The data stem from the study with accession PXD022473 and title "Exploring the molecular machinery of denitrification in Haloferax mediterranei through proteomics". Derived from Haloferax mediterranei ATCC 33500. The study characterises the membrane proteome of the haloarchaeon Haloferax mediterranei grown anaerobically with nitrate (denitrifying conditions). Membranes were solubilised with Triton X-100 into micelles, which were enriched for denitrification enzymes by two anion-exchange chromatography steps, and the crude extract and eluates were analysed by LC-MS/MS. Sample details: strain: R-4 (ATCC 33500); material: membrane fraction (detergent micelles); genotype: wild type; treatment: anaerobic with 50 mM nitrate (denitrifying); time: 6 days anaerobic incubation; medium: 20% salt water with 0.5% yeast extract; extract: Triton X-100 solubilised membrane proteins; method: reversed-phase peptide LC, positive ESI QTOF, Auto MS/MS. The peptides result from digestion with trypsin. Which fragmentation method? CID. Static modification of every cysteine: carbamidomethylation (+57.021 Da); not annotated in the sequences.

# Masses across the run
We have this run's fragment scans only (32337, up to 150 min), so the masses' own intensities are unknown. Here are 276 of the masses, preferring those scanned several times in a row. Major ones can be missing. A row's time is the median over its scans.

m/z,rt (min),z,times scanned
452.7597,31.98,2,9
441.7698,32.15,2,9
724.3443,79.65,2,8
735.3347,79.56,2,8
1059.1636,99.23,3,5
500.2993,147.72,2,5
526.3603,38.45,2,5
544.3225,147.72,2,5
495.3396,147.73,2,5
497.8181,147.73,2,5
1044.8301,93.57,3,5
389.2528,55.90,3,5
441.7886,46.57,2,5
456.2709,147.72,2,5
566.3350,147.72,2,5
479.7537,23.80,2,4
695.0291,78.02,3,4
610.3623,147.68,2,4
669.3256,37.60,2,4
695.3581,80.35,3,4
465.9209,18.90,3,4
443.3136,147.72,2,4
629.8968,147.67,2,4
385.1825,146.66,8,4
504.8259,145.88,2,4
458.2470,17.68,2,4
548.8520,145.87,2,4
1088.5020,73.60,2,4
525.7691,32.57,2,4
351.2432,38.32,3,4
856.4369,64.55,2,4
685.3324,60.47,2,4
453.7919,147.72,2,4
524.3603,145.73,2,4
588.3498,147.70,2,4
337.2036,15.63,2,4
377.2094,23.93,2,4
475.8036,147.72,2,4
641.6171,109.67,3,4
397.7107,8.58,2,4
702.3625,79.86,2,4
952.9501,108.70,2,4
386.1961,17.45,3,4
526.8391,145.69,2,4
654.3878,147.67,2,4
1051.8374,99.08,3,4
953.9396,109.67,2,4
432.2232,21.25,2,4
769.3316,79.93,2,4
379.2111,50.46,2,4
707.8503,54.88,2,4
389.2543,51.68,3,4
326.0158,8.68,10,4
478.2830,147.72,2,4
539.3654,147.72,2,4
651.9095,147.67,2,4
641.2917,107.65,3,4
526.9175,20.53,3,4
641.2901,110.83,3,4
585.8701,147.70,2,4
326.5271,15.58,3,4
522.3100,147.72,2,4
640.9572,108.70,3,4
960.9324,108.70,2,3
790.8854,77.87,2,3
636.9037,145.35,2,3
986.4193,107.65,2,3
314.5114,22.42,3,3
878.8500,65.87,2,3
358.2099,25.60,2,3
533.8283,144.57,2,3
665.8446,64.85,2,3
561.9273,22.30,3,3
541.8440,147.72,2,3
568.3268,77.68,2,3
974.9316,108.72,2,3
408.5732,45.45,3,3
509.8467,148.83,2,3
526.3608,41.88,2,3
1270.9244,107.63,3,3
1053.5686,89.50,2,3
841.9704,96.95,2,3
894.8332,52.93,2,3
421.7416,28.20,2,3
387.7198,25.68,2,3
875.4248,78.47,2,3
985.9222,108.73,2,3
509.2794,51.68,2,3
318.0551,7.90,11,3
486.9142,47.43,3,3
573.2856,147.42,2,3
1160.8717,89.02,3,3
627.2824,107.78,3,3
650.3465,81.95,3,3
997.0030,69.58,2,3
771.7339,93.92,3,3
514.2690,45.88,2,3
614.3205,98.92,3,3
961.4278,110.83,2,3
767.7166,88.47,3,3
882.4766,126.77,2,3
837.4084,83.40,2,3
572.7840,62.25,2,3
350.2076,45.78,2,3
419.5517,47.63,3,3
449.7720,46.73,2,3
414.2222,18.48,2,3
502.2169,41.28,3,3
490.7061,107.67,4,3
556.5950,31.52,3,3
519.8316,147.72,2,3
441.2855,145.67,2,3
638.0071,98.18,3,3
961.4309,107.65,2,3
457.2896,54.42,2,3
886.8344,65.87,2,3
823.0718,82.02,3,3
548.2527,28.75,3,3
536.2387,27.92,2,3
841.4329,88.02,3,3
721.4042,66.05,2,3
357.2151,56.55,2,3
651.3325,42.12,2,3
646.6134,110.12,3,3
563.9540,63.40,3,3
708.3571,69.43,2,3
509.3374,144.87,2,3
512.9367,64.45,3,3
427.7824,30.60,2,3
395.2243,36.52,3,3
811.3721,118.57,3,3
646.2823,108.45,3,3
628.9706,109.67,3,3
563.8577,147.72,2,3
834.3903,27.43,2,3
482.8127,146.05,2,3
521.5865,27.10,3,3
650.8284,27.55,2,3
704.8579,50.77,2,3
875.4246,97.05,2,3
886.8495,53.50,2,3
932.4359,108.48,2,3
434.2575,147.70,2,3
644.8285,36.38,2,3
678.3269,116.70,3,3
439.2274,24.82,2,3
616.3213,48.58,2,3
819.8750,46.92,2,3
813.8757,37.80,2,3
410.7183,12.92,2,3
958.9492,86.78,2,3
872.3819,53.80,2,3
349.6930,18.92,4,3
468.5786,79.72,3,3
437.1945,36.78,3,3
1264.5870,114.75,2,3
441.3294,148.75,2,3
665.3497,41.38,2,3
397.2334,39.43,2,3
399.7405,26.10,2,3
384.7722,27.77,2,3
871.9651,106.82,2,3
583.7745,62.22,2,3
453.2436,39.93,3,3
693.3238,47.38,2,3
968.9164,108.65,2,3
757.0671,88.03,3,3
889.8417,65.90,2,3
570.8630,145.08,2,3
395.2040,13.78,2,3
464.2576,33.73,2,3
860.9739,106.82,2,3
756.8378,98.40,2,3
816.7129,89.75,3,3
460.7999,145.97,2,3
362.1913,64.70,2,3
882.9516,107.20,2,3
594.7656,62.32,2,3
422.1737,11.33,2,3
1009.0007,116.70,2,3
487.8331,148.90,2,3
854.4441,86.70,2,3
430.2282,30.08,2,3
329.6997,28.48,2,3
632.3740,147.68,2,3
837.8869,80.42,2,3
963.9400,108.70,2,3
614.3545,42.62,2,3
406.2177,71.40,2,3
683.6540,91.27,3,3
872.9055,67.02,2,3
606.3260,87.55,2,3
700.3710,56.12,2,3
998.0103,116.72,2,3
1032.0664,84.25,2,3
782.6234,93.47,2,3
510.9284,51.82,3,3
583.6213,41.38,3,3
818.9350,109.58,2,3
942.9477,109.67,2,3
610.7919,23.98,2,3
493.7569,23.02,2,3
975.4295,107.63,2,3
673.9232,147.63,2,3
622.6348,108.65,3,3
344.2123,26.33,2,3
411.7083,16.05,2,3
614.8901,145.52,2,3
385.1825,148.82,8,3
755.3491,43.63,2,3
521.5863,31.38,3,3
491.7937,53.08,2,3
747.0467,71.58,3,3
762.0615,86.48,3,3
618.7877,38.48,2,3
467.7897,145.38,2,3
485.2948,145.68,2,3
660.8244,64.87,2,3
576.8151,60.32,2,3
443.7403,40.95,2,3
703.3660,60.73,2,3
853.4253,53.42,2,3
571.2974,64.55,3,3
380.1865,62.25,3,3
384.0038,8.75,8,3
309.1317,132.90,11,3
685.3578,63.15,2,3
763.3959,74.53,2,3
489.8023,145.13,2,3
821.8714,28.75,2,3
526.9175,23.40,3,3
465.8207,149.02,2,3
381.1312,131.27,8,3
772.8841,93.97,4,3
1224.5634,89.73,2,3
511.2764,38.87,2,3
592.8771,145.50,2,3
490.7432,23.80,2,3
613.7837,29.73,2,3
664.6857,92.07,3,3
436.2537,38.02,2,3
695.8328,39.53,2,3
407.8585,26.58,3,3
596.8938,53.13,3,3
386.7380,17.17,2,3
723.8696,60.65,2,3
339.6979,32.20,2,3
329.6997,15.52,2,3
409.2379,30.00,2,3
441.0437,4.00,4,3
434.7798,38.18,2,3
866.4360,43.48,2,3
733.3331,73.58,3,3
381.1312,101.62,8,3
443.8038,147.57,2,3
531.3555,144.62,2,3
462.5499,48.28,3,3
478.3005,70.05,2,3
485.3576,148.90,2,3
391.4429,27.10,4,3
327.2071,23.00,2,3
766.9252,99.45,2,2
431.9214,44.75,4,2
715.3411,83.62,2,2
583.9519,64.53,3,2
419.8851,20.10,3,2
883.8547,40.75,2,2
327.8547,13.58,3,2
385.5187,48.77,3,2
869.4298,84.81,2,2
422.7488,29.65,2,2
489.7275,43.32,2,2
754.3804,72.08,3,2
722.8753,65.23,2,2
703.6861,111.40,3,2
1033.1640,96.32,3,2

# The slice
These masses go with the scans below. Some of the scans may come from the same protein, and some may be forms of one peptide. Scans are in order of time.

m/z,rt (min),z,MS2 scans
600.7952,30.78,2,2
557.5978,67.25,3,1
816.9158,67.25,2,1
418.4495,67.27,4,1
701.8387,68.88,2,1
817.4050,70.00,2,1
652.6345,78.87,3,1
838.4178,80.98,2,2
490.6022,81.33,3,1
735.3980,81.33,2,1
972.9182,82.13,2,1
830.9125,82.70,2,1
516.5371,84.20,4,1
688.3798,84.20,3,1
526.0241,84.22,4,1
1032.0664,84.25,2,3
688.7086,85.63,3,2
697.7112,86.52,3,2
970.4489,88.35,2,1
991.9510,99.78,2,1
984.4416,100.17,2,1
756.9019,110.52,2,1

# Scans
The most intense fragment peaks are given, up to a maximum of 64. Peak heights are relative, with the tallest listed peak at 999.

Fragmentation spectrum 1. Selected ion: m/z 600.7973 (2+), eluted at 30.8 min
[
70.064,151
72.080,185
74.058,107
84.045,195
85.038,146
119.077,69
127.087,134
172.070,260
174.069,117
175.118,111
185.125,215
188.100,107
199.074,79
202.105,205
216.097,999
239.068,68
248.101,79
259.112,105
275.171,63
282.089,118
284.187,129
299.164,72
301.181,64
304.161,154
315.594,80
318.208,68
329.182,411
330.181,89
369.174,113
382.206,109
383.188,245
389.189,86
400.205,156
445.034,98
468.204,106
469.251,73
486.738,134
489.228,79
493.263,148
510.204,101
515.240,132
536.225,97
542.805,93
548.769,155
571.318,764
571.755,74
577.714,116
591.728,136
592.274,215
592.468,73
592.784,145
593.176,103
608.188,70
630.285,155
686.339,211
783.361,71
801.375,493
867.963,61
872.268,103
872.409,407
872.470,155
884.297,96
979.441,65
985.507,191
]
Proposed peptide: TNLADDPAVER
Confidence in the match: confident
Protein: A-type ATP synthase subunit B (atpB, I3R1D2)
Peaks accounted for: 70.064 = Imm-P | 72.080 = Imm-V | 84.045 = Imm-E-H2O | 175.118 = y1 | 188.100 = a2 | 199.074 = b2-NH3 | 216.097 = b2 | 301.181 = a3 | 304.161 = y2 | 329.182 = b3 | 382.206 = b4-H2O | 383.188 = b4-NH3 | 515.240 = b5 | 571.318 = y5 | 592.274 = precursor-NH3++ | 630.285 = b6 | 686.339 = y6 | 783.361 = y7-H2O | 801.375 = y7 | 872.409 = y8 | 985.507 = y9

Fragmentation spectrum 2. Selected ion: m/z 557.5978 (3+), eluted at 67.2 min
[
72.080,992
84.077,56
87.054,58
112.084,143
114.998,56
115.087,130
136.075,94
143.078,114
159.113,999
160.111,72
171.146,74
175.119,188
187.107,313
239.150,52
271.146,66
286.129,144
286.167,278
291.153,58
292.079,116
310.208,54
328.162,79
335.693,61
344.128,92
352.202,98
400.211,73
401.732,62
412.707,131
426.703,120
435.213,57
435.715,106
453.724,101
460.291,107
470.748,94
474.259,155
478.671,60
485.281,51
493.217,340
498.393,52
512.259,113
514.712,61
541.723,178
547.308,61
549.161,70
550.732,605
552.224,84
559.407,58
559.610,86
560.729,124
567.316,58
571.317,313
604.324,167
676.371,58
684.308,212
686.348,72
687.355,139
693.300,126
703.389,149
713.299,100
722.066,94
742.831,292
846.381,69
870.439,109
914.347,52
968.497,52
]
Proposed peptide: SVVFTNLADDPAVER, carrying a potassium ion in place of a proton (+37.956 Da) at an undetermined site
Confidence in the match: tentative
Protein: A-type ATP synthase subunit B (atpB, I3R1D2), if the peptide is right
Peaks accounted for: 72.080 = Imm-V | 87.054 = Imm-N | 159.113 = a2 | 175.119 = y1 | 187.107 = b2 | 286.167 = y5++ | 474.259 = y4 | 560.729 = y10-NH3++ | 571.317 = y5 | 684.308 = y12-H2O++ | 686.348 = y6 | 693.300 = y12++ | 742.831 = y13++

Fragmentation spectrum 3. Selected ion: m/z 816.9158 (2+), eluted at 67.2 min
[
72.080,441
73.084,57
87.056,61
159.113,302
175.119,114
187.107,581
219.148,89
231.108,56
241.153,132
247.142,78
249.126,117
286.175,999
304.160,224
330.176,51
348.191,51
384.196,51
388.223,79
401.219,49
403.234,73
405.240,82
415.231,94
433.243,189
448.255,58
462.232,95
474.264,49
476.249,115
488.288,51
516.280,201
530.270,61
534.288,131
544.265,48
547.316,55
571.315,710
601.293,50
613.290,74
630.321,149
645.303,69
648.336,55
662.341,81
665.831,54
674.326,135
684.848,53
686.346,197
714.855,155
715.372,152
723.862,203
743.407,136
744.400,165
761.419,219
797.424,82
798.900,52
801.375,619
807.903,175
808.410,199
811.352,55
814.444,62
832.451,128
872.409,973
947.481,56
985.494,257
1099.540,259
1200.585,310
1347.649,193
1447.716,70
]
Against scan 1, the neutral mass is about 432.24 Da heavier. Recurring here: scan 1's y1, y2, y5, y6, y7, y8 and y9. Moved by the same mass: that scan's b2 to 648.336 (b6 here), b3 to 761.419 (b7 here), b5 to 947.481 (b9 here).
Proposed peptide: SVVFTNLADDPAVER
Confidence in the match: confident
Protein: A-type ATP synthase subunit B (atpB, I3R1D2)
Peaks accounted for: 72.080 = Imm-V | 73.084 = Imm-V M+1 | 87.056 = Imm-N | 159.113 = a2 | 175.119 = y1 | 187.107 = b2 | 219.148 = int(VF-CO) | 247.142 = int(VF) | 286.175 = b3 | 304.160 = y2 | 348.191 = int(VFT) | 403.234 = y3 | 415.231 = b4-H2O | 433.243 = b4 | 462.232 = int(VFTN) | 474.264 = y4 | 476.249 = int(FTNL) | 516.280 = b5-H2O | 534.288 = b5 | 571.315 = y5 | 630.321 = b6-H2O | 648.336 = b6 | 674.326 = y12++ | 686.346 = y6 | 714.855 = y13-H2O++ | 723.862 = y13++ | 743.407 = b7-H2O | 744.400 = b7-NH3 | 761.419 = b7 | 801.375 = y7 | 807.903 = precursor-H2O++ | 808.410 = precursor-NH3++ | 814.444 = b8-H2O | 832.451 = b8 | 872.409 = y8 | 947.481 = b9 | 985.494 = y9 | 1099.540 = y10 | 1200.585 = y11 | 1347.649 = y12

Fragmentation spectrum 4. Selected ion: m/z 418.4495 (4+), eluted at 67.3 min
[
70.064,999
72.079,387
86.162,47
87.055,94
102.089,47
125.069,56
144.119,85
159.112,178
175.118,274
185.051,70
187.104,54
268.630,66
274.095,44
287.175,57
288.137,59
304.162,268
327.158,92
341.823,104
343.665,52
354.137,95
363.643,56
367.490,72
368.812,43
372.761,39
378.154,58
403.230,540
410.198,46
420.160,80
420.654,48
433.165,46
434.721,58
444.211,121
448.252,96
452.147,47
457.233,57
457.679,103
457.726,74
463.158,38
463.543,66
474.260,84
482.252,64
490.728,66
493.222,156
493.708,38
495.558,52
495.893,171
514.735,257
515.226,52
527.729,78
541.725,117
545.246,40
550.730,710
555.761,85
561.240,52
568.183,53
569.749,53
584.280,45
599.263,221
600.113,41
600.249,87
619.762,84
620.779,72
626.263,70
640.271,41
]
Proposed peptide: SVVFTNLADDPAVER with a calcium ion in place of two protons (+37.947 Da); the site is not settled
Confidence in the match: tentative
Protein: A-type ATP synthase subunit B (atpB, I3R1D2), if the peptide is right
Peaks accounted for: 70.064 = Imm-P | 72.079 = Imm-V | 87.055 = Imm-N | 159.112 = a2 | 175.118 = y1 | 187.104 = b2 | 304.162 = y2 | 354.137 = y6-NH3++ | 403.230 = y3 | 420.160 = y7++ | 457.233 = y4-NH3 | 474.260 = y4 | 619.762 = y11++

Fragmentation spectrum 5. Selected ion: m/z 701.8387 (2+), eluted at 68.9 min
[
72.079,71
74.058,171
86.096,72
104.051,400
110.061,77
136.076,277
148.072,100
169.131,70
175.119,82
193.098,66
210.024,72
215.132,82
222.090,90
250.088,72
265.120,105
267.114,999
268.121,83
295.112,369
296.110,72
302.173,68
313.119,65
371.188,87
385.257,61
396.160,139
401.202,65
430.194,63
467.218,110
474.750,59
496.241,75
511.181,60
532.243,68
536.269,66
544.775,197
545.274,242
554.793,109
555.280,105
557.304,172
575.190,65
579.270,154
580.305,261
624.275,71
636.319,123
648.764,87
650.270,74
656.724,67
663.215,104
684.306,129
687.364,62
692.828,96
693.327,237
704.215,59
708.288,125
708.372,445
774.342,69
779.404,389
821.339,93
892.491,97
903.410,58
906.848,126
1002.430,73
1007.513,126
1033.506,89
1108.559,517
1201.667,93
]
Proposed peptide: MYTDLAQLYER
Confidence in the match: confident
Protein: A-type ATP synthase subunit B (atpB, I3R1D2)
Peaks accounted for: 86.096 = Imm-L/I | 104.051 = Imm-M | 136.076 = Imm-Y | 175.119 = y1 | 265.120 = int(YT) | 267.114 = a2 | 295.112 = b2 | 396.160 = b3 | 401.202 = int(TDLA) | 467.218 = y3 | 511.181 = b4 | 554.793 = y9++ | 580.305 = y4 | 624.275 = b5 | 636.319 = y10++ | 692.828 = precursor-H2O++ | 693.327 = precursor-NH3++ | 708.372 = y5 | 779.404 = y6 | 892.491 = y7 | 1007.513 = y8 | 1108.559 = y9

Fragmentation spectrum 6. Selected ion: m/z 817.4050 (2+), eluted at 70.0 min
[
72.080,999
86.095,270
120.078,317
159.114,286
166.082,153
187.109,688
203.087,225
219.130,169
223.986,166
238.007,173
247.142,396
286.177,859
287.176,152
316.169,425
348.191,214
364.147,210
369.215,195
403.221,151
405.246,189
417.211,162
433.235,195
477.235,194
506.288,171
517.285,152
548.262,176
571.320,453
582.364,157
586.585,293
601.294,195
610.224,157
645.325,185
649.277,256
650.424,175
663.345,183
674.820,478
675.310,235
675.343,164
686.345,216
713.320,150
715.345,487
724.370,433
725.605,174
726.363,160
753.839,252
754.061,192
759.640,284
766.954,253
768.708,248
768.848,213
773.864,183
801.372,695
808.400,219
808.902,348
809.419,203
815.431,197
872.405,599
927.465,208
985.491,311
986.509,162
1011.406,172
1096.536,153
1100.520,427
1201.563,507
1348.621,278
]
Compared with scan 3, this peptide measures about 0.98 Da heavier. Recurring here: that scan's b2, b3, y5, y6, y7, y8 and y9. Shifted by that mass, divided by the ion's charge: that scan's y10 to 1100.520, y11 to 1201.563, y12 to 1348.621, y12++ to 674.820.
Proposed peptide: SVVFTN[Deamidated]LADDPAVER
Confidence in the match: confident
Protein: A-type ATP synthase subunit B (atpB, I3R1D2)
Peaks accounted for: 72.080 = Imm-V | 86.095 = Imm-L/I | 120.078 = Imm-F | 159.114 = a2 | 187.109 = b2 | 247.142 = int(VF) | 286.177 = b3 | 348.191 = int(VFT) | 364.147 = int(FTN[Deamidated]) | 477.235 = int(FTN[Deamidated]L) | 571.320 = y5 | 601.294 = y11++ | 674.820 = y12++ | 686.345 = y6 | 715.345 = y13-H2O++ | 724.370 = y13++ | 801.372 = y7 | 808.400 = precursor-H2O++ | 808.902 = precursor-NH3++ | 815.431 = b8-H2O | 872.405 = y8 | 985.491 = y9 | 1100.520 = y10 | 1201.563 = y11 | 1348.621 = y12

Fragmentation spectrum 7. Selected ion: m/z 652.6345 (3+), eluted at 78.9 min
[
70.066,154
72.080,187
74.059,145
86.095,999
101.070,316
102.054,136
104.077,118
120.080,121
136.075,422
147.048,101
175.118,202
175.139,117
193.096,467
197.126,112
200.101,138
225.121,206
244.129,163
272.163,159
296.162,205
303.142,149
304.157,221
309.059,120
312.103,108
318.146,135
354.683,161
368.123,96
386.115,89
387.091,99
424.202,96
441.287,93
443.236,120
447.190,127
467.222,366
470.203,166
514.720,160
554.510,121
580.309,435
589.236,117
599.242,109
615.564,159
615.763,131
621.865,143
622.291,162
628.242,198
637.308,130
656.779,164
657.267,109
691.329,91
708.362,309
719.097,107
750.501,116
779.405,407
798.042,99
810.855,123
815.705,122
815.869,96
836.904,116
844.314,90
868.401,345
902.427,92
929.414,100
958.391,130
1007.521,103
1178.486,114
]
Relative to scan 5, the neutral mass is about 553.22 Da heavier. The peaks in common include scan 5's y1, y3, y4, y5, y6 and y8.
Proposed peptide: GYPGYM[Oxidation]YTDLAQLYER
Confidence in the match: confident
Protein: A-type ATP synthase subunit B (atpB, I3R1D2)
Peaks accounted for: 70.066 = Imm-P | 74.059 = Imm-T | 86.095 = Imm-L/I | 101.070 = Imm-Q | 102.054 = Imm-E | 136.075 = Imm-Y | 175.118 = y1 | 193.096 = a2 | 200.101 = int(AQ) | 304.157 = y2 | 318.146 = b3 | 354.683 = y5++ | 368.123 = int(GYM[Oxidation]) | 467.222 = y3 | 580.309 = y4 | 628.242 = int(PGYM[Oxidation]Y) | 691.329 = y5-NH3 | 708.362 = y5 | 779.405 = y6 | 868.401 = y14++ | 1007.521 = y8

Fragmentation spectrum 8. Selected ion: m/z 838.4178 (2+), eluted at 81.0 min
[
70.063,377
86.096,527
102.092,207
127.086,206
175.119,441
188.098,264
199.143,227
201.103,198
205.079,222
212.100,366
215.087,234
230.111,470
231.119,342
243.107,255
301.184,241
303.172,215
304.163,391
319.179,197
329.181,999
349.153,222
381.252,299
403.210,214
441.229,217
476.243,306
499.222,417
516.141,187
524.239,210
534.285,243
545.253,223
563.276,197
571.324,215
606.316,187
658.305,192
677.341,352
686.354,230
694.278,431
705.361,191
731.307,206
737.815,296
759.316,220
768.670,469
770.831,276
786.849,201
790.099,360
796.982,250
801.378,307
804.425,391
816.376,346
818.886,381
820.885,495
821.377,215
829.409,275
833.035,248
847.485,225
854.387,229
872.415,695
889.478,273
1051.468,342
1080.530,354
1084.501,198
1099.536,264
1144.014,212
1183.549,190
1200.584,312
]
Against scan 3, the neutral mass is about 43.00 Da heavier. The peaks in common include that scan's y1, y2, y5, y6, y7, y8, y10 and y11. Moved by the same mass: that scan's b2 to 230.111, b3 to 329.181, b4 to 476.243, b7 to 804.425.
Proposed peptide: [Carbamyl]-SVVFTNLADDPAVER
Confidence in the match: fairly confident
Protein: A-type ATP synthase subunit B (atpB, I3R1D2)
Peaks accounted for: 70.063 = Imm-P | 86.096 = Imm-L/I | 175.119 = y1 | 212.100 = b2-H2O | 230.111 = b2 | 301.184 = a3 | 304.163 = y2 | 329.181 = b3 | 476.243 = b4 | 571.324 = y5 | 686.354 = y6 | 801.378 = y7 | 804.425 = b7 | 829.409 = precursor-H2O++ | 854.387 = y8-H2O | 872.415 = y8 | 1099.536 = y10 | 1183.549 = y11-NH3 | 1200.584 = y11

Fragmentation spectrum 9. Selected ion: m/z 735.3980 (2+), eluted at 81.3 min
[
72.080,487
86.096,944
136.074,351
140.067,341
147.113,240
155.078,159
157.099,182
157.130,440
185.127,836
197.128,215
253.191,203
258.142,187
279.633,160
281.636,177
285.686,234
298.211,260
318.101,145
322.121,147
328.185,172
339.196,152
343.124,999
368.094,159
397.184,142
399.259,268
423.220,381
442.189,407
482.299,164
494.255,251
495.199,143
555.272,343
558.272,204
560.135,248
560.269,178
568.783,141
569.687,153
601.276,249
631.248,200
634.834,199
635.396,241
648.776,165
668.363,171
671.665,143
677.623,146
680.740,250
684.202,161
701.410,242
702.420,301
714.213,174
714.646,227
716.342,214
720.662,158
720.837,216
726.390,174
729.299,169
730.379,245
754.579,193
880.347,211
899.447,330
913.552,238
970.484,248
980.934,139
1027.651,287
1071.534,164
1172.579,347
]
Proposed peptide: LALTTAEYLAFEK
Confidence in the match: confident
Protein: A-type ATP synthase subunit B (atpB, I3R1D2)
Peaks accounted for: 86.096 = Imm-L/I | 136.074 = Imm-Y | 147.113 = y1 | 185.127 = b2 | 258.142 = y2-H2O | 298.211 = b3 | 399.259 = b4 | 423.220 = y3 | 482.299 = b5-H2O | 494.255 = y4 | 726.390 = precursor-H2O++ | 899.447 = y7 | 970.484 = y8 | 1071.534 = y9 | 1172.579 = y10

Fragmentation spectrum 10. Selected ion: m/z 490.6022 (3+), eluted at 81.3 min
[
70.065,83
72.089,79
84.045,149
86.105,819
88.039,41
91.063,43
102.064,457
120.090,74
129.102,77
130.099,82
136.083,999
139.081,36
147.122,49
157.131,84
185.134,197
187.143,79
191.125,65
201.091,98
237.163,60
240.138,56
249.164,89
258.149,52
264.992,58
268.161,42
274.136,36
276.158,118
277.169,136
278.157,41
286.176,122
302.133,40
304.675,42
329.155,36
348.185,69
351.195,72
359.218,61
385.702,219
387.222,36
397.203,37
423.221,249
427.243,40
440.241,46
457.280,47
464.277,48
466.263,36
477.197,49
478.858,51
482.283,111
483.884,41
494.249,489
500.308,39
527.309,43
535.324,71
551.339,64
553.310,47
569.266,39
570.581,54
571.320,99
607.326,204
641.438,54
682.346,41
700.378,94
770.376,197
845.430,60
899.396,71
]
Proposed peptide: LALTTAEYLAFEK
Confidence in the match: fairly confident
Protein: A-type ATP synthase subunit B (atpB, I3R1D2)
Peaks accounted for: 84.045 = Imm-E-H2O | 129.102 = y1-H2O | 157.131 = a2 | 258.149 = y2-H2O | 276.158 = y2 | 385.702 = y6++ | 423.221 = y3 | 494.249 = y4 | 500.308 = b5 | 700.378 = b7 | 845.430 = b8-H2O

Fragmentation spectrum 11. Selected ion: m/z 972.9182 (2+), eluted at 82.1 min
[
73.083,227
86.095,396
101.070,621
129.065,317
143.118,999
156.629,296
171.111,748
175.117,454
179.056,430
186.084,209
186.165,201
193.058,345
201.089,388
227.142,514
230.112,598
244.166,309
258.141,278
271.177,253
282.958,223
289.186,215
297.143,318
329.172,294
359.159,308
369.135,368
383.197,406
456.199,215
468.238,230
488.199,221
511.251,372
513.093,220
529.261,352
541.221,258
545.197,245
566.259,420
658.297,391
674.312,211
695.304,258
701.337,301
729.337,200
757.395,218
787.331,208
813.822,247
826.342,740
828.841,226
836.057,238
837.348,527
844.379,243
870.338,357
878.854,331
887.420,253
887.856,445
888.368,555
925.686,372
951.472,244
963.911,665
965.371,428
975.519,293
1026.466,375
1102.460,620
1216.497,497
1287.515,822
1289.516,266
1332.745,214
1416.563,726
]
Proposed peptide: GITQEEANEFMEDFER
Confidence in the match: confident
Protein: A-type ATP synthase subunit B (atpB, I3R1D2)
Peaks accounted for: 86.095 = Imm-L/I | 101.070 = Imm-Q | 143.118 = a2 | 171.111 = b2 | 175.117 = y1 | 230.112 = int(TQ) | 244.166 = a3 | 383.197 = b4-NH3 | 488.199 = int(TQEE) | 511.251 = b5-H2O | 529.261 = b5 | 566.259 = y4 | 658.297 = b6 | 695.304 = y5 | 729.337 = b7 | 826.342 = y6 | 828.841 = y13-NH3++ | 837.348 = y13++ | 878.854 = y14-H2O++ | 887.856 = y14++ | 963.911 = precursor-H2O++ | 1102.460 = y8 | 1216.497 = y9 | 1287.515 = y10 | 1416.563 = y11

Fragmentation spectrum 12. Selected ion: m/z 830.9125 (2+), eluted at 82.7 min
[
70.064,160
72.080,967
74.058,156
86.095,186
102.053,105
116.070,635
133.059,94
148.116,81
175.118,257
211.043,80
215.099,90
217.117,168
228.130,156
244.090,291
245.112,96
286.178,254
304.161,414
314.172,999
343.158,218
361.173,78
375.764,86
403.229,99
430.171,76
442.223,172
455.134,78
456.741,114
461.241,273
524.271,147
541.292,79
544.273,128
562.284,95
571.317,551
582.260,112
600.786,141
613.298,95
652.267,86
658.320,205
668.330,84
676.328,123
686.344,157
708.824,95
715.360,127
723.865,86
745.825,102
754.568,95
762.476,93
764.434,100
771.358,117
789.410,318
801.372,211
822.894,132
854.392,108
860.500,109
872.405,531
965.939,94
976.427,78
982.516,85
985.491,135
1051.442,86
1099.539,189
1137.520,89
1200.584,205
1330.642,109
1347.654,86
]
Against scan 3, the neutral mass is about 27.99 Da heavier. Recurring here: scan 3's y6, y7, y8, y9, y10, y11, y12 and y13++. Moved by the same mass: scan 3's b2 to 215.099, b3 to 314.172, b4 to 461.241, b5 to 562.284, b6 to 676.328.
Proposed peptide: [Formyl]-SVVFTNLADDPAVER
Confidence in the match: leaning
Alternatives: S[Formyl]VVFTNLADDPAVER [doubtful]
Positional isomers that this scan does not fully resolve.
Protein: A-type ATP synthase subunit B (atpB, I3R1D2)
Peaks accounted for, taking the likeliest candidate: 70.064 = Imm-P | 72.080 = Imm-V | 86.095 = Imm-L/I | 102.053 = Imm-E | 175.118 = y1 | 215.099 = b2 | 286.178 = a3 | 304.161 = y2 | 314.172 = b3 | 403.229 = y3 | 461.241 = b4 | 544.273 = b5-H2O | 562.284 = b5 | 571.317 = y5 | 600.786 = y11++ | 658.320 = b6-H2O | 668.330 = y6-H2O | 676.328 = b6 | 686.344 = y6 | 723.865 = y13++ | 789.410 = b7 | 801.372 = y7 | 854.392 = y8-H2O | 872.405 = y8 | 985.491 = y9 | 1099.539 = y10 | 1200.584 = y11 | 1347.654 = y12

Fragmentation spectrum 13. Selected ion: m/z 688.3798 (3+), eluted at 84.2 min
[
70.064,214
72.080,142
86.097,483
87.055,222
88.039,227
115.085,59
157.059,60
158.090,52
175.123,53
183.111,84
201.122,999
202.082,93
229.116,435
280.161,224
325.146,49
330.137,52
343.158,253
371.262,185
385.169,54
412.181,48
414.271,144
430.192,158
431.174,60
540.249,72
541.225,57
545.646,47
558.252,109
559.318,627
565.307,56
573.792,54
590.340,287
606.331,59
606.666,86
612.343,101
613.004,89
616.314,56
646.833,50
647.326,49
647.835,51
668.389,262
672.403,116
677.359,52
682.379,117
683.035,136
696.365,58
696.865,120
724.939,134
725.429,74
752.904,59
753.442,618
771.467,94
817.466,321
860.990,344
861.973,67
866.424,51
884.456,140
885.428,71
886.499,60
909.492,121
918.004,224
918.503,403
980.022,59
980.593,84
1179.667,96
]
Proposed peptide: DLNSQGLRPPVDVLPSLSR
Confidence in the match: confident
Protein: A-type ATP synthase subunit B (atpB, I3R1D2)
Peaks accounted for: 70.064 = Imm-P | 72.080 = Imm-V | 86.097 = Imm-L/I | 87.055 = Imm-N | 88.039 = a1 | 158.090 = y1-NH3 | 201.122 = a2 | 202.082 = int(NS) | 229.116 = b2 | 280.161 = y5++ | 325.146 = b3-H2O | 330.137 = int(NSQ) | 343.158 = b3 | 412.181 = b4-H2O | 430.192 = b4 | 540.249 = b5-H2O | 541.225 = b5-NH3 | 558.252 = b5 | 559.318 = y5 | 590.340 = y11++ | 612.343 = y17+++ | 646.833 = b12++ | 668.389 = y12++ | 672.403 = y6 | 682.379 = precursor-H2O+++ | 696.365 = b13++ | 724.939 = y13++ | 752.904 = b14++ | 753.442 = y14++ | 771.467 = y7 | 817.466 = y15++ | 860.990 = y16++ | 884.456 = b8 | 886.499 = y8 | 909.492 = y17-NH3++ | 918.004 = y17++ | 918.503 = y17++ M+1 | 1179.667 = y11

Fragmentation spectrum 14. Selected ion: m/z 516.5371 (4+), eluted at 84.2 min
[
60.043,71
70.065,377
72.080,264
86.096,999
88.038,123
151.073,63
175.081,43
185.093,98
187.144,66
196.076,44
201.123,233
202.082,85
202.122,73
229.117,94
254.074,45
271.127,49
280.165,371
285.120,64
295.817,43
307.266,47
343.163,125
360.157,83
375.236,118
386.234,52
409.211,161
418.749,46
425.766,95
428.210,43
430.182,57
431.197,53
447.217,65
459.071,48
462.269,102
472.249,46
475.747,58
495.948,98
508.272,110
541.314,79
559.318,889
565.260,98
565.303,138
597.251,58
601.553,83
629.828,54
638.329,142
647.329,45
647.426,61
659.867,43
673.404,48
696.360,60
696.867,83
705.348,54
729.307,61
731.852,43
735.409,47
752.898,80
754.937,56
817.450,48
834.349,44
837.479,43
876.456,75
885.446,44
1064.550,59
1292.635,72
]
Same neutral mass as scan 13, at another charge and at about the same time. Recurring here: scan 13's b2, b3, b13++, b14++, y5 and y5++.
Proposed peptide: DLNSQGLRPPVDVLPSLSR
Confidence in the match: fairly confident
Protein: A-type ATP synthase subunit B (atpB, I3R1D2)
Peaks accounted for: 70.065 = Imm-P | 72.080 = Imm-V | 86.096 = Imm-L/I | 88.038 = a1 | 185.093 = int(PS) | 201.123 = a2 | 202.082 = int(NS) | 229.117 = b2 | 280.165 = y5++ | 343.163 = b3 | 375.236 = y3 | 386.234 = y7++ | 462.269 = y4 | 508.272 = int(PPVDV) | 541.314 = y5-H2O | 559.318 = y5 | 597.251 = b6-H2O | 638.329 = b12-NH3++ | 659.867 = y12-NH3++ | 696.360 = b13++ | 696.867 = b13++ M+1 | 752.898 = b14++ | 1292.635 = b12

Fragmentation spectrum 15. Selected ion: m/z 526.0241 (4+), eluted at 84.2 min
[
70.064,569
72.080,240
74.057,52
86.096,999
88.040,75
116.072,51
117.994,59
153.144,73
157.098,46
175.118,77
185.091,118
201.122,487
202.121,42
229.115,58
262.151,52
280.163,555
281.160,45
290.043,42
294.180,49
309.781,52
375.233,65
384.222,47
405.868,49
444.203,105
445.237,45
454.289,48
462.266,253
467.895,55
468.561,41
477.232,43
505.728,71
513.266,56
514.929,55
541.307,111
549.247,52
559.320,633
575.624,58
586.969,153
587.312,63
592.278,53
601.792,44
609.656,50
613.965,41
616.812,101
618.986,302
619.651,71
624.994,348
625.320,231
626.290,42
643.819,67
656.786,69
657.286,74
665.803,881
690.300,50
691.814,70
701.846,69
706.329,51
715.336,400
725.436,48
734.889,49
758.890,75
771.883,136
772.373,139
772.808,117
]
Against scan 14, the neutral mass is about 37.95 Da heavier. Recurring here: that scan's b2, y3, y4, y5 and y5++. Shifted by that mass, divided by the ion's charge: that scan's b13++ to 715.336, b14++ to 771.883.
Proposed peptide: DLNSQGLRPPVDVLPSLSR and a calcium ion in place of two protons (+37.947 Da), position not fixed by the fragments
Confidence in the match: fairly confident
Protein: A-type ATP synthase subunit B (atpB, I3R1D2)
Peaks accounted for: 70.064 = Imm-P | 72.080 = Imm-V | 86.096 = Imm-L/I | 88.040 = a1 | 157.098 = int(PS-CO) | 175.118 = y1 | 185.091 = int(PS) | 201.122 = a2 | 229.115 = b2 | 262.151 = y2 | 280.163 = y5++ | 294.180 = int(PPV) | 375.233 = y3 | 445.237 = y4-NH3 | 462.266 = y4 | 541.307 = y5-H2O | 559.320 = y5 | 586.969 = y16+++ | 624.994 = y17+++ | 657.286 = b12-NH3++ | 665.803 = b12++ | 706.329 = b13-H2O++ | 715.336 = b13++ | 734.889 = y13-H2O++ | 771.883 = b14++

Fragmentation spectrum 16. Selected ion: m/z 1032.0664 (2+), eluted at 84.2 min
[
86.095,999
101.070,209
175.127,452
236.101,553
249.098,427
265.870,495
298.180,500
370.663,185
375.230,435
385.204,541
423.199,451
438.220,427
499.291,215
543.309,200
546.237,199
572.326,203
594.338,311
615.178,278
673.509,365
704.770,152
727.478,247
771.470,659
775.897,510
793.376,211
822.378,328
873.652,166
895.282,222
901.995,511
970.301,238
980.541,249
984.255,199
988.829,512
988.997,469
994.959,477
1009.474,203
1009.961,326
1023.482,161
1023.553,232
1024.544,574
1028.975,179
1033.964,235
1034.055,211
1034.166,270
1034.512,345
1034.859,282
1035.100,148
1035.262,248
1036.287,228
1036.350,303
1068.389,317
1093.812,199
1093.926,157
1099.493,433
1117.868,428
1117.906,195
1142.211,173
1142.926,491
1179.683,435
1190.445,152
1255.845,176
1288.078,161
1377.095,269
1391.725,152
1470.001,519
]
Proposed peptide: DLNSQGLRPPVDVLPSLSR
Confidence in the match: tentative
Protein: A-type ATP synthase subunit B (atpB, I3R1D2), if the peptide is right
Peaks accounted for: 86.095 = Imm-L/I | 101.070 = Imm-Q | 375.230 = y3 | 771.470 = y7 | 1023.553 = precursor-NH3++ | 1179.683 = y11 | 1391.725 = b13

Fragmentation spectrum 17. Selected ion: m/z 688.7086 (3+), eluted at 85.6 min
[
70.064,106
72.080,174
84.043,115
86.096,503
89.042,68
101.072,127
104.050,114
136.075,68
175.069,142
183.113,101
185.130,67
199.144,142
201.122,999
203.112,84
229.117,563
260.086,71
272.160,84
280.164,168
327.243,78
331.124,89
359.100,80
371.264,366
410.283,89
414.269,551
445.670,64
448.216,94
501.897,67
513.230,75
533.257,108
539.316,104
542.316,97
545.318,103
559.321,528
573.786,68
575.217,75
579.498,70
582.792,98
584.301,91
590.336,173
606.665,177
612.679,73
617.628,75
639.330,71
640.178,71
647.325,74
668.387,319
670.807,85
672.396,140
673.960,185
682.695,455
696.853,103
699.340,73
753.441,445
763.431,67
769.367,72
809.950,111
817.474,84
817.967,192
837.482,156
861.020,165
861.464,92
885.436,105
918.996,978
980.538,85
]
Against scan 14, the neutral mass is about 0.98 Da heavier. Recurring here: that scan's b2, y5 and y5++. Moved by the same mass, divided by the ion's charge: scan 14's b13++ to 696.853.
Proposed peptide: DLNSQ[Deamidated]GLRPPVDVLPSLSR
Confidence in the match: leaning
Alternatives: DLN[Deamidated]SQGLRPPVDVLPSLSR [doubtful]
Positional isomers that this scan does not fully resolve.
Protein: A-type ATP synthase subunit B (atpB, I3R1D2)
Peaks accounted for, taking the likeliest candidate: 70.064 = Imm-P | 72.080 = Imm-V | 86.096 = Imm-L/I | 201.122 = a2 | 229.117 = b2 | 280.164 = y5++ | 331.124 = int(NSQ[Deamidated]) | 559.321 = y5 | 590.336 = y11++ | 647.325 = b12++ | 668.387 = y12++ | 672.396 = y6 | 682.695 = precursor-H2O+++ | 696.853 = b13++ | 753.441 = y14++ | 817.967 = y15++ | 861.464 = y16++ | 885.436 = b8

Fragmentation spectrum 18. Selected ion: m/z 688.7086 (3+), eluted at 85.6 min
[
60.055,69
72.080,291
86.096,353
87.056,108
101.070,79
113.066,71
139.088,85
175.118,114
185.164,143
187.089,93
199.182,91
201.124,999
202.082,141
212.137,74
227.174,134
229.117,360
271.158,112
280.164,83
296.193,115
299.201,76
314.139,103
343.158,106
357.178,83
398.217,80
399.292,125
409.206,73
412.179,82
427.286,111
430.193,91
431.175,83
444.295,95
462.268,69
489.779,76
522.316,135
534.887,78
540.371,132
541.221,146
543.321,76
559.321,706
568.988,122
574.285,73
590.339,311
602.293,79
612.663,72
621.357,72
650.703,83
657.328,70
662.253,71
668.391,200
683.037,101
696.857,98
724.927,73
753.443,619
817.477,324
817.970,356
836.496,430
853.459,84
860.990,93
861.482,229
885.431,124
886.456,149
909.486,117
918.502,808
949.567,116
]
Compared with scan 14, this peptide measures about 0.98 Da heavier. Recurring here: scan 14's b2, b3, y4, y5 and y5++. Moved by the same mass, divided by the ion's charge: scan 14's b13++ to 696.857.
Proposed peptide: DLNSQ[Deamidated]GLRPPVDVLPSLSR
Confidence in the match: confident
Protein: A-type ATP synthase subunit B (atpB, I3R1D2)
Peaks accounted for: 72.080 = Imm-V | 86.096 = Imm-L/I | 87.056 = Imm-N | 175.118 = y1 | 201.124 = a2 | 202.082 = int(NS) | 229.117 = b2 | 271.158 = y5-H2O++ | 280.164 = y5++ | 343.158 = b3 | 409.206 = int(PPVD) | 412.179 = b4-H2O | 430.193 = b4 | 462.268 = y4 | 541.221 = b5-H2O | 559.321 = y5 | 590.339 = y11++ | 621.357 = int(PPVDVL) | 668.391 = y12++ | 683.037 = precursor-NH3+++ | 696.857 = b13++ | 724.927 = y13++ | 753.443 = y14++ | 817.970 = y15++ | 861.482 = y16++ | 885.431 = b8 | 909.486 = y17-H2O++ | 918.502 = y17++

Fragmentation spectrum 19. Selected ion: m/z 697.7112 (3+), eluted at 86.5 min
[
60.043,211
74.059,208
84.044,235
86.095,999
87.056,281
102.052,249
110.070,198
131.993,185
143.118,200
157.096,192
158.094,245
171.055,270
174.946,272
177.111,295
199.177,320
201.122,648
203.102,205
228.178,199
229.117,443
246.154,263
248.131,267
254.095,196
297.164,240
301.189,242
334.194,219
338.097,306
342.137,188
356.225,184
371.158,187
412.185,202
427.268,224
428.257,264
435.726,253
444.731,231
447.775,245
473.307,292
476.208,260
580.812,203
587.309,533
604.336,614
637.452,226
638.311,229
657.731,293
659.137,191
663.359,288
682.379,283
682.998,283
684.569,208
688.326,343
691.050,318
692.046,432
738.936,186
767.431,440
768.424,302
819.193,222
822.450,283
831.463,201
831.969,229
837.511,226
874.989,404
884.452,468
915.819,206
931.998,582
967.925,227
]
Proposed peptide: DLNSQGLRPPVDVLPS[Formyl]LSR
Confidence in the match: doubtful
Alternatives: DLNSQGLRPPVDVLPSLS[Formyl]R [doubtful]
Positional isomers that this scan does not fully resolve.
Protein: A-type ATP synthase subunit B (atpB, I3R1D2), if the peptide is right
Peaks accounted for, taking the likeliest candidate: 60.043 = Imm-S | 84.044 = Imm-Q-NH3 | 86.095 = Imm-L/I | 87.056 = Imm-N | 158.094 = y1-NH3 | 201.122 = a2 | 229.117 = b2 | 412.185 = b4-H2O | 580.812 = b11-NH3++ | 587.309 = y5 | 604.336 = y11++ | 638.311 = b12-NH3++ | 682.379 = y12++ | 692.046 = precursor-NH3+++ | 738.936 = y13++ | 767.431 = y14++ | 822.450 = y15-H2O++ | 831.463 = y15++ | 831.969 = y15++ M+1 | 874.989 = y16++ | 884.452 = b8 | 931.998 = y17++

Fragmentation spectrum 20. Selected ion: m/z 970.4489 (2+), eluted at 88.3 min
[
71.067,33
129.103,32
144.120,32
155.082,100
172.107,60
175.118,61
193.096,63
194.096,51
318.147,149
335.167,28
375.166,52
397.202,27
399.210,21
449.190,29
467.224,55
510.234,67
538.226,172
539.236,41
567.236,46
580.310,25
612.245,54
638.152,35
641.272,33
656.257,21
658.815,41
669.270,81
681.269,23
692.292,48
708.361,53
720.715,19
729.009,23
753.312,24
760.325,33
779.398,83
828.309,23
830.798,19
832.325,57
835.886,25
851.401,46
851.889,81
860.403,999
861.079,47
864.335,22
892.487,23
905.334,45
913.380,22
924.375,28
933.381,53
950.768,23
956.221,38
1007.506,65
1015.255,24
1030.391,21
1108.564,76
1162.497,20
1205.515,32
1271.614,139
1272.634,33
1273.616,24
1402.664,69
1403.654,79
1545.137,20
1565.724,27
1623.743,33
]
Compared with scan 7, the neutral mass is about 16.00 Da lighter. Shared peaks include that scan's b3, y1, y3, y4, y5, y6 and y8. Shifted by that mass, divided by the ion's charge: that scan's y14++ to 860.403.
Proposed peptide: GYPGYMYTDLAQLYER
Confidence in the match: confident
Protein: A-type ATP synthase subunit B (atpB, I3R1D2)
Peaks accounted for: 155.082 = int(PG) | 175.118 = y1 | 193.096 = a2 | 318.147 = b3 | 375.166 = b4 | 467.224 = y3 | 510.234 = a5 | 538.226 = b5 | 580.310 = y4 | 612.245 = int(PGYMY) | 641.272 = a6 | 669.270 = b6 | 708.361 = y5 | 779.398 = y6 | 832.325 = b7 | 851.401 = y14-H2O++ | 851.889 = y14-NH3++ | 860.403 = y14++ | 892.487 = y7 | 933.381 = b8 | 1007.506 = y8 | 1030.391 = b9-H2O | 1108.564 = y9 | 1271.614 = y10 | 1402.664 = y11 | 1565.724 = y12

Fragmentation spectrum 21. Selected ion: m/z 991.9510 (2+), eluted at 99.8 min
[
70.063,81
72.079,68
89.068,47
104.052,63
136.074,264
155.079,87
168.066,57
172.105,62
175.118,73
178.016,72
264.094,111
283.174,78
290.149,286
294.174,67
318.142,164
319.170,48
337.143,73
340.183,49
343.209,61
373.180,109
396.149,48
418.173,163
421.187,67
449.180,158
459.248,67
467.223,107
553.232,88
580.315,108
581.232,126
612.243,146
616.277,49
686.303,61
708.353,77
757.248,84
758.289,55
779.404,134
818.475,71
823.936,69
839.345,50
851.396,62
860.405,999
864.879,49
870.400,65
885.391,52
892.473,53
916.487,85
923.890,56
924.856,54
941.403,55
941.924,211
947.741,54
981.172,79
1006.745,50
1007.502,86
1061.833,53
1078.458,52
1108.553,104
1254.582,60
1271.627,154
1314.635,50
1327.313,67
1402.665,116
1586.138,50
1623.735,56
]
Relative to scan 20, this peptide measures about 43.00 Da heavier. The peaks in common include scan 20's y4, y6, y7, y8, y9, y10, y11 and y14++. Moved by the same mass: scan 20's b4 to 418.173, b5 to 581.232.
Proposed peptide: [Carbamyl]-GYPGYMYTDLAQLYER
Confidence in the match: fairly confident
Protein: A-type ATP synthase subunit B (atpB, I3R1D2)
Peaks accounted for: 70.063 = Imm-P | 104.052 = Imm-M | 136.074 = Imm-Y | 155.079 = int(PG) | 175.118 = y1 | 264.094 = b2 | 318.142 = int(YPG) | 418.173 = b4 | 449.180 = int(PGYM) | 467.223 = y3 | 580.315 = y4 | 581.232 = b5 | 612.243 = int(PGYMY) | 779.404 = y6 | 851.396 = y14-H2O++ | 860.405 = y14++ | 892.473 = y7 | 941.924 = y15++ | 1007.502 = y8 | 1108.553 = y9 | 1254.582 = y10-NH3 | 1271.627 = y10 | 1402.665 = y11

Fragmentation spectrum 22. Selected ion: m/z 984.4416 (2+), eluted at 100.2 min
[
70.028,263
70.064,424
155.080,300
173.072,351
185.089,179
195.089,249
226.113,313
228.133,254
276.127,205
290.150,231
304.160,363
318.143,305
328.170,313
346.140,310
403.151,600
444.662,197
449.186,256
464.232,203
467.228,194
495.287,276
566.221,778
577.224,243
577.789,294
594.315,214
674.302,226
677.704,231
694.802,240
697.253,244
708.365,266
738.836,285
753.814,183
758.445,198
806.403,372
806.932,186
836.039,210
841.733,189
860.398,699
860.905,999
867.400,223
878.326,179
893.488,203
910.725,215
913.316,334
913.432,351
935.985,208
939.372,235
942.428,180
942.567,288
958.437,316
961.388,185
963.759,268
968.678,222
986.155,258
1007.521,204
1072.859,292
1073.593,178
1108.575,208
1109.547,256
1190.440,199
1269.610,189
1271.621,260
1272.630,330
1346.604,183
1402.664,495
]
Compared with scan 20, this peptide measures about 27.99 Da heavier. Recurring here: scan 20's y3, y5, y8, y9, y10, y11 and y14++. Moved by the same mass: that scan's b3 to 346.140, b5 to 566.221, b6 to 697.253.
Proposed peptide: [Formyl]-GYPGYMYTDLAQLYER
Confidence in the match: fairly confident
Protein: A-type ATP synthase subunit B (atpB, I3R1D2)
Peaks accounted for: 70.064 = Imm-P | 304.160 = y2 | 318.143 = a3 | 346.140 = b3 | 449.186 = int(PGYM) | 467.228 = y3 | 566.221 = b5 | 697.253 = b6 | 708.365 = y5 | 860.398 = y14++ | 860.905 = y14++ M+1 | 961.388 = b8 | 1007.521 = y8 | 1108.575 = y9 | 1271.621 = y10 | 1272.630 = y10 M+1 | 1402.664 = y11

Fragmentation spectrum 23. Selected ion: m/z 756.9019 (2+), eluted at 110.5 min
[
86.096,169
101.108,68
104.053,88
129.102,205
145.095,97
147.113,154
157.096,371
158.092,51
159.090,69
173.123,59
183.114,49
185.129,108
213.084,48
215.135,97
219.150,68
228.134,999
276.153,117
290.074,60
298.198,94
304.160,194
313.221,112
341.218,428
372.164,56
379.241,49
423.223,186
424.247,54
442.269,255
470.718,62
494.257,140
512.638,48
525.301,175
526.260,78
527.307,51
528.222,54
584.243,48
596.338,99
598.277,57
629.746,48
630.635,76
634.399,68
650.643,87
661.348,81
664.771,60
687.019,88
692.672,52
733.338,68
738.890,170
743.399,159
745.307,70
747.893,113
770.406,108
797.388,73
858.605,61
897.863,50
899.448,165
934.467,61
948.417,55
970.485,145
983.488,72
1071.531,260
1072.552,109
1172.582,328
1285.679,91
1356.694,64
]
Against scan 10, the neutral mass is about 43.00 Da heavier. The peaks in common include scan 10's y2, y3 and y4. Moved by the same mass: scan 10's b7 to 743.399.
Proposed peptide: [Carbamyl]-LALTTAEYLAFEK
Confidence in the match: fairly confident
Protein: A-type ATP synthase subunit B (atpB, I3R1D2)
Peaks accounted for: 86.096 = Imm-L/I | 101.108 = Imm-K | 129.102 = a1 | 147.113 = y1 | 157.096 = b1 | 185.129 = int(AL) | 228.134 = b2 | 276.153 = y2 | 313.221 = a3 | 341.218 = b3 | 423.223 = y3 | 442.269 = b4 | 494.257 = y4 | 525.301 = b5-H2O | 596.338 = b6-H2O | 743.399 = b7 | 747.893 = precursor-H2O++ | 770.406 = y6 | 899.448 = y7 | 970.485 = y8 | 1071.531 = y9 | 1172.582 = y10 | 1356.694 = y12

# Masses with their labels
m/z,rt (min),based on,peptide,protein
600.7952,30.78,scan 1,TNLADDPAVER,atpB
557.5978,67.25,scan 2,SVVFTNLADDPAVER with a potassium ion in place of a proton (+37.956 Da) (unlocalised) (only a guess),"atpB, if the peptide is right"
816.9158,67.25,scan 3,SVVFTNLADDPAVER,atpB
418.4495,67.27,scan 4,"SVVFTNLADDPAVER and a calcium ion in place of two protons (+37.947 Da), position not fixed by the fragments (only a guess)","atpB, if the peptide is right"
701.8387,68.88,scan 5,MYTDLAQLYER,atpB
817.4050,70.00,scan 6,SVVFTN[Deamidated]LADDPAVER,atpB
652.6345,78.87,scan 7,GYPGYM[Oxidation]YTDLAQLYER,atpB
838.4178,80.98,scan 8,[Carbamyl]-SVVFTNLADDPAVER,atpB
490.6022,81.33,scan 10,LALTTAEYLAFEK,atpB
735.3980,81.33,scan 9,LALTTAEYLAFEK,atpB
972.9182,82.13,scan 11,GITQEEANEFMEDFER,atpB
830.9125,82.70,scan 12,[Formyl]-SVVFTNLADDPAVER (site uncertain),atpB
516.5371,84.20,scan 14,DLNSQGLRPPVDVLPSLSR,atpB
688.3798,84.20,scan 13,DLNSQGLRPPVDVLPSLSR,atpB
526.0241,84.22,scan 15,"DLNSQGLRPPVDVLPSLSR and a calcium ion in place of two protons (+37.947 Da), position not fixed by the fragments",atpB
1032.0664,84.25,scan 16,DLNSQGLRPPVDVLPSLSR (uncertain),"atpB, if the peptide is right"
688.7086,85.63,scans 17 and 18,DLNSQ[Deamidated]GLRPPVDVLPSLSR,atpB
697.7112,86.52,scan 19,DLNSQGLRPPVDVLPS[Formyl]LSR (only a guess),"atpB, if the peptide is right"
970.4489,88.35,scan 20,GYPGYMYTDLAQLYER,atpB
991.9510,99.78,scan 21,[Carbamyl]-GYPGYMYTDLAQLYER,atpB
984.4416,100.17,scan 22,[Formyl]-GYPGYMYTDLAQLYER,atpB
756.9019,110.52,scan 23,[Carbamyl]-LALTTAEYLAFEK,atpB

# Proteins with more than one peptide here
- Scans 1, 3, 5, 6, 7, 8, 9, 10, 11, 12, 13, 14, 15, 17, 18, 20, 21, 22 and 23: 7 peptides of A-type ATP synthase subunit B (atpB, I3R1D2). These scans cover residues 188-203, 210-224, 230-242, 275-290 and 335-353 of its 468 residues. Scans 2, 4, 16 and 19 may belong here too.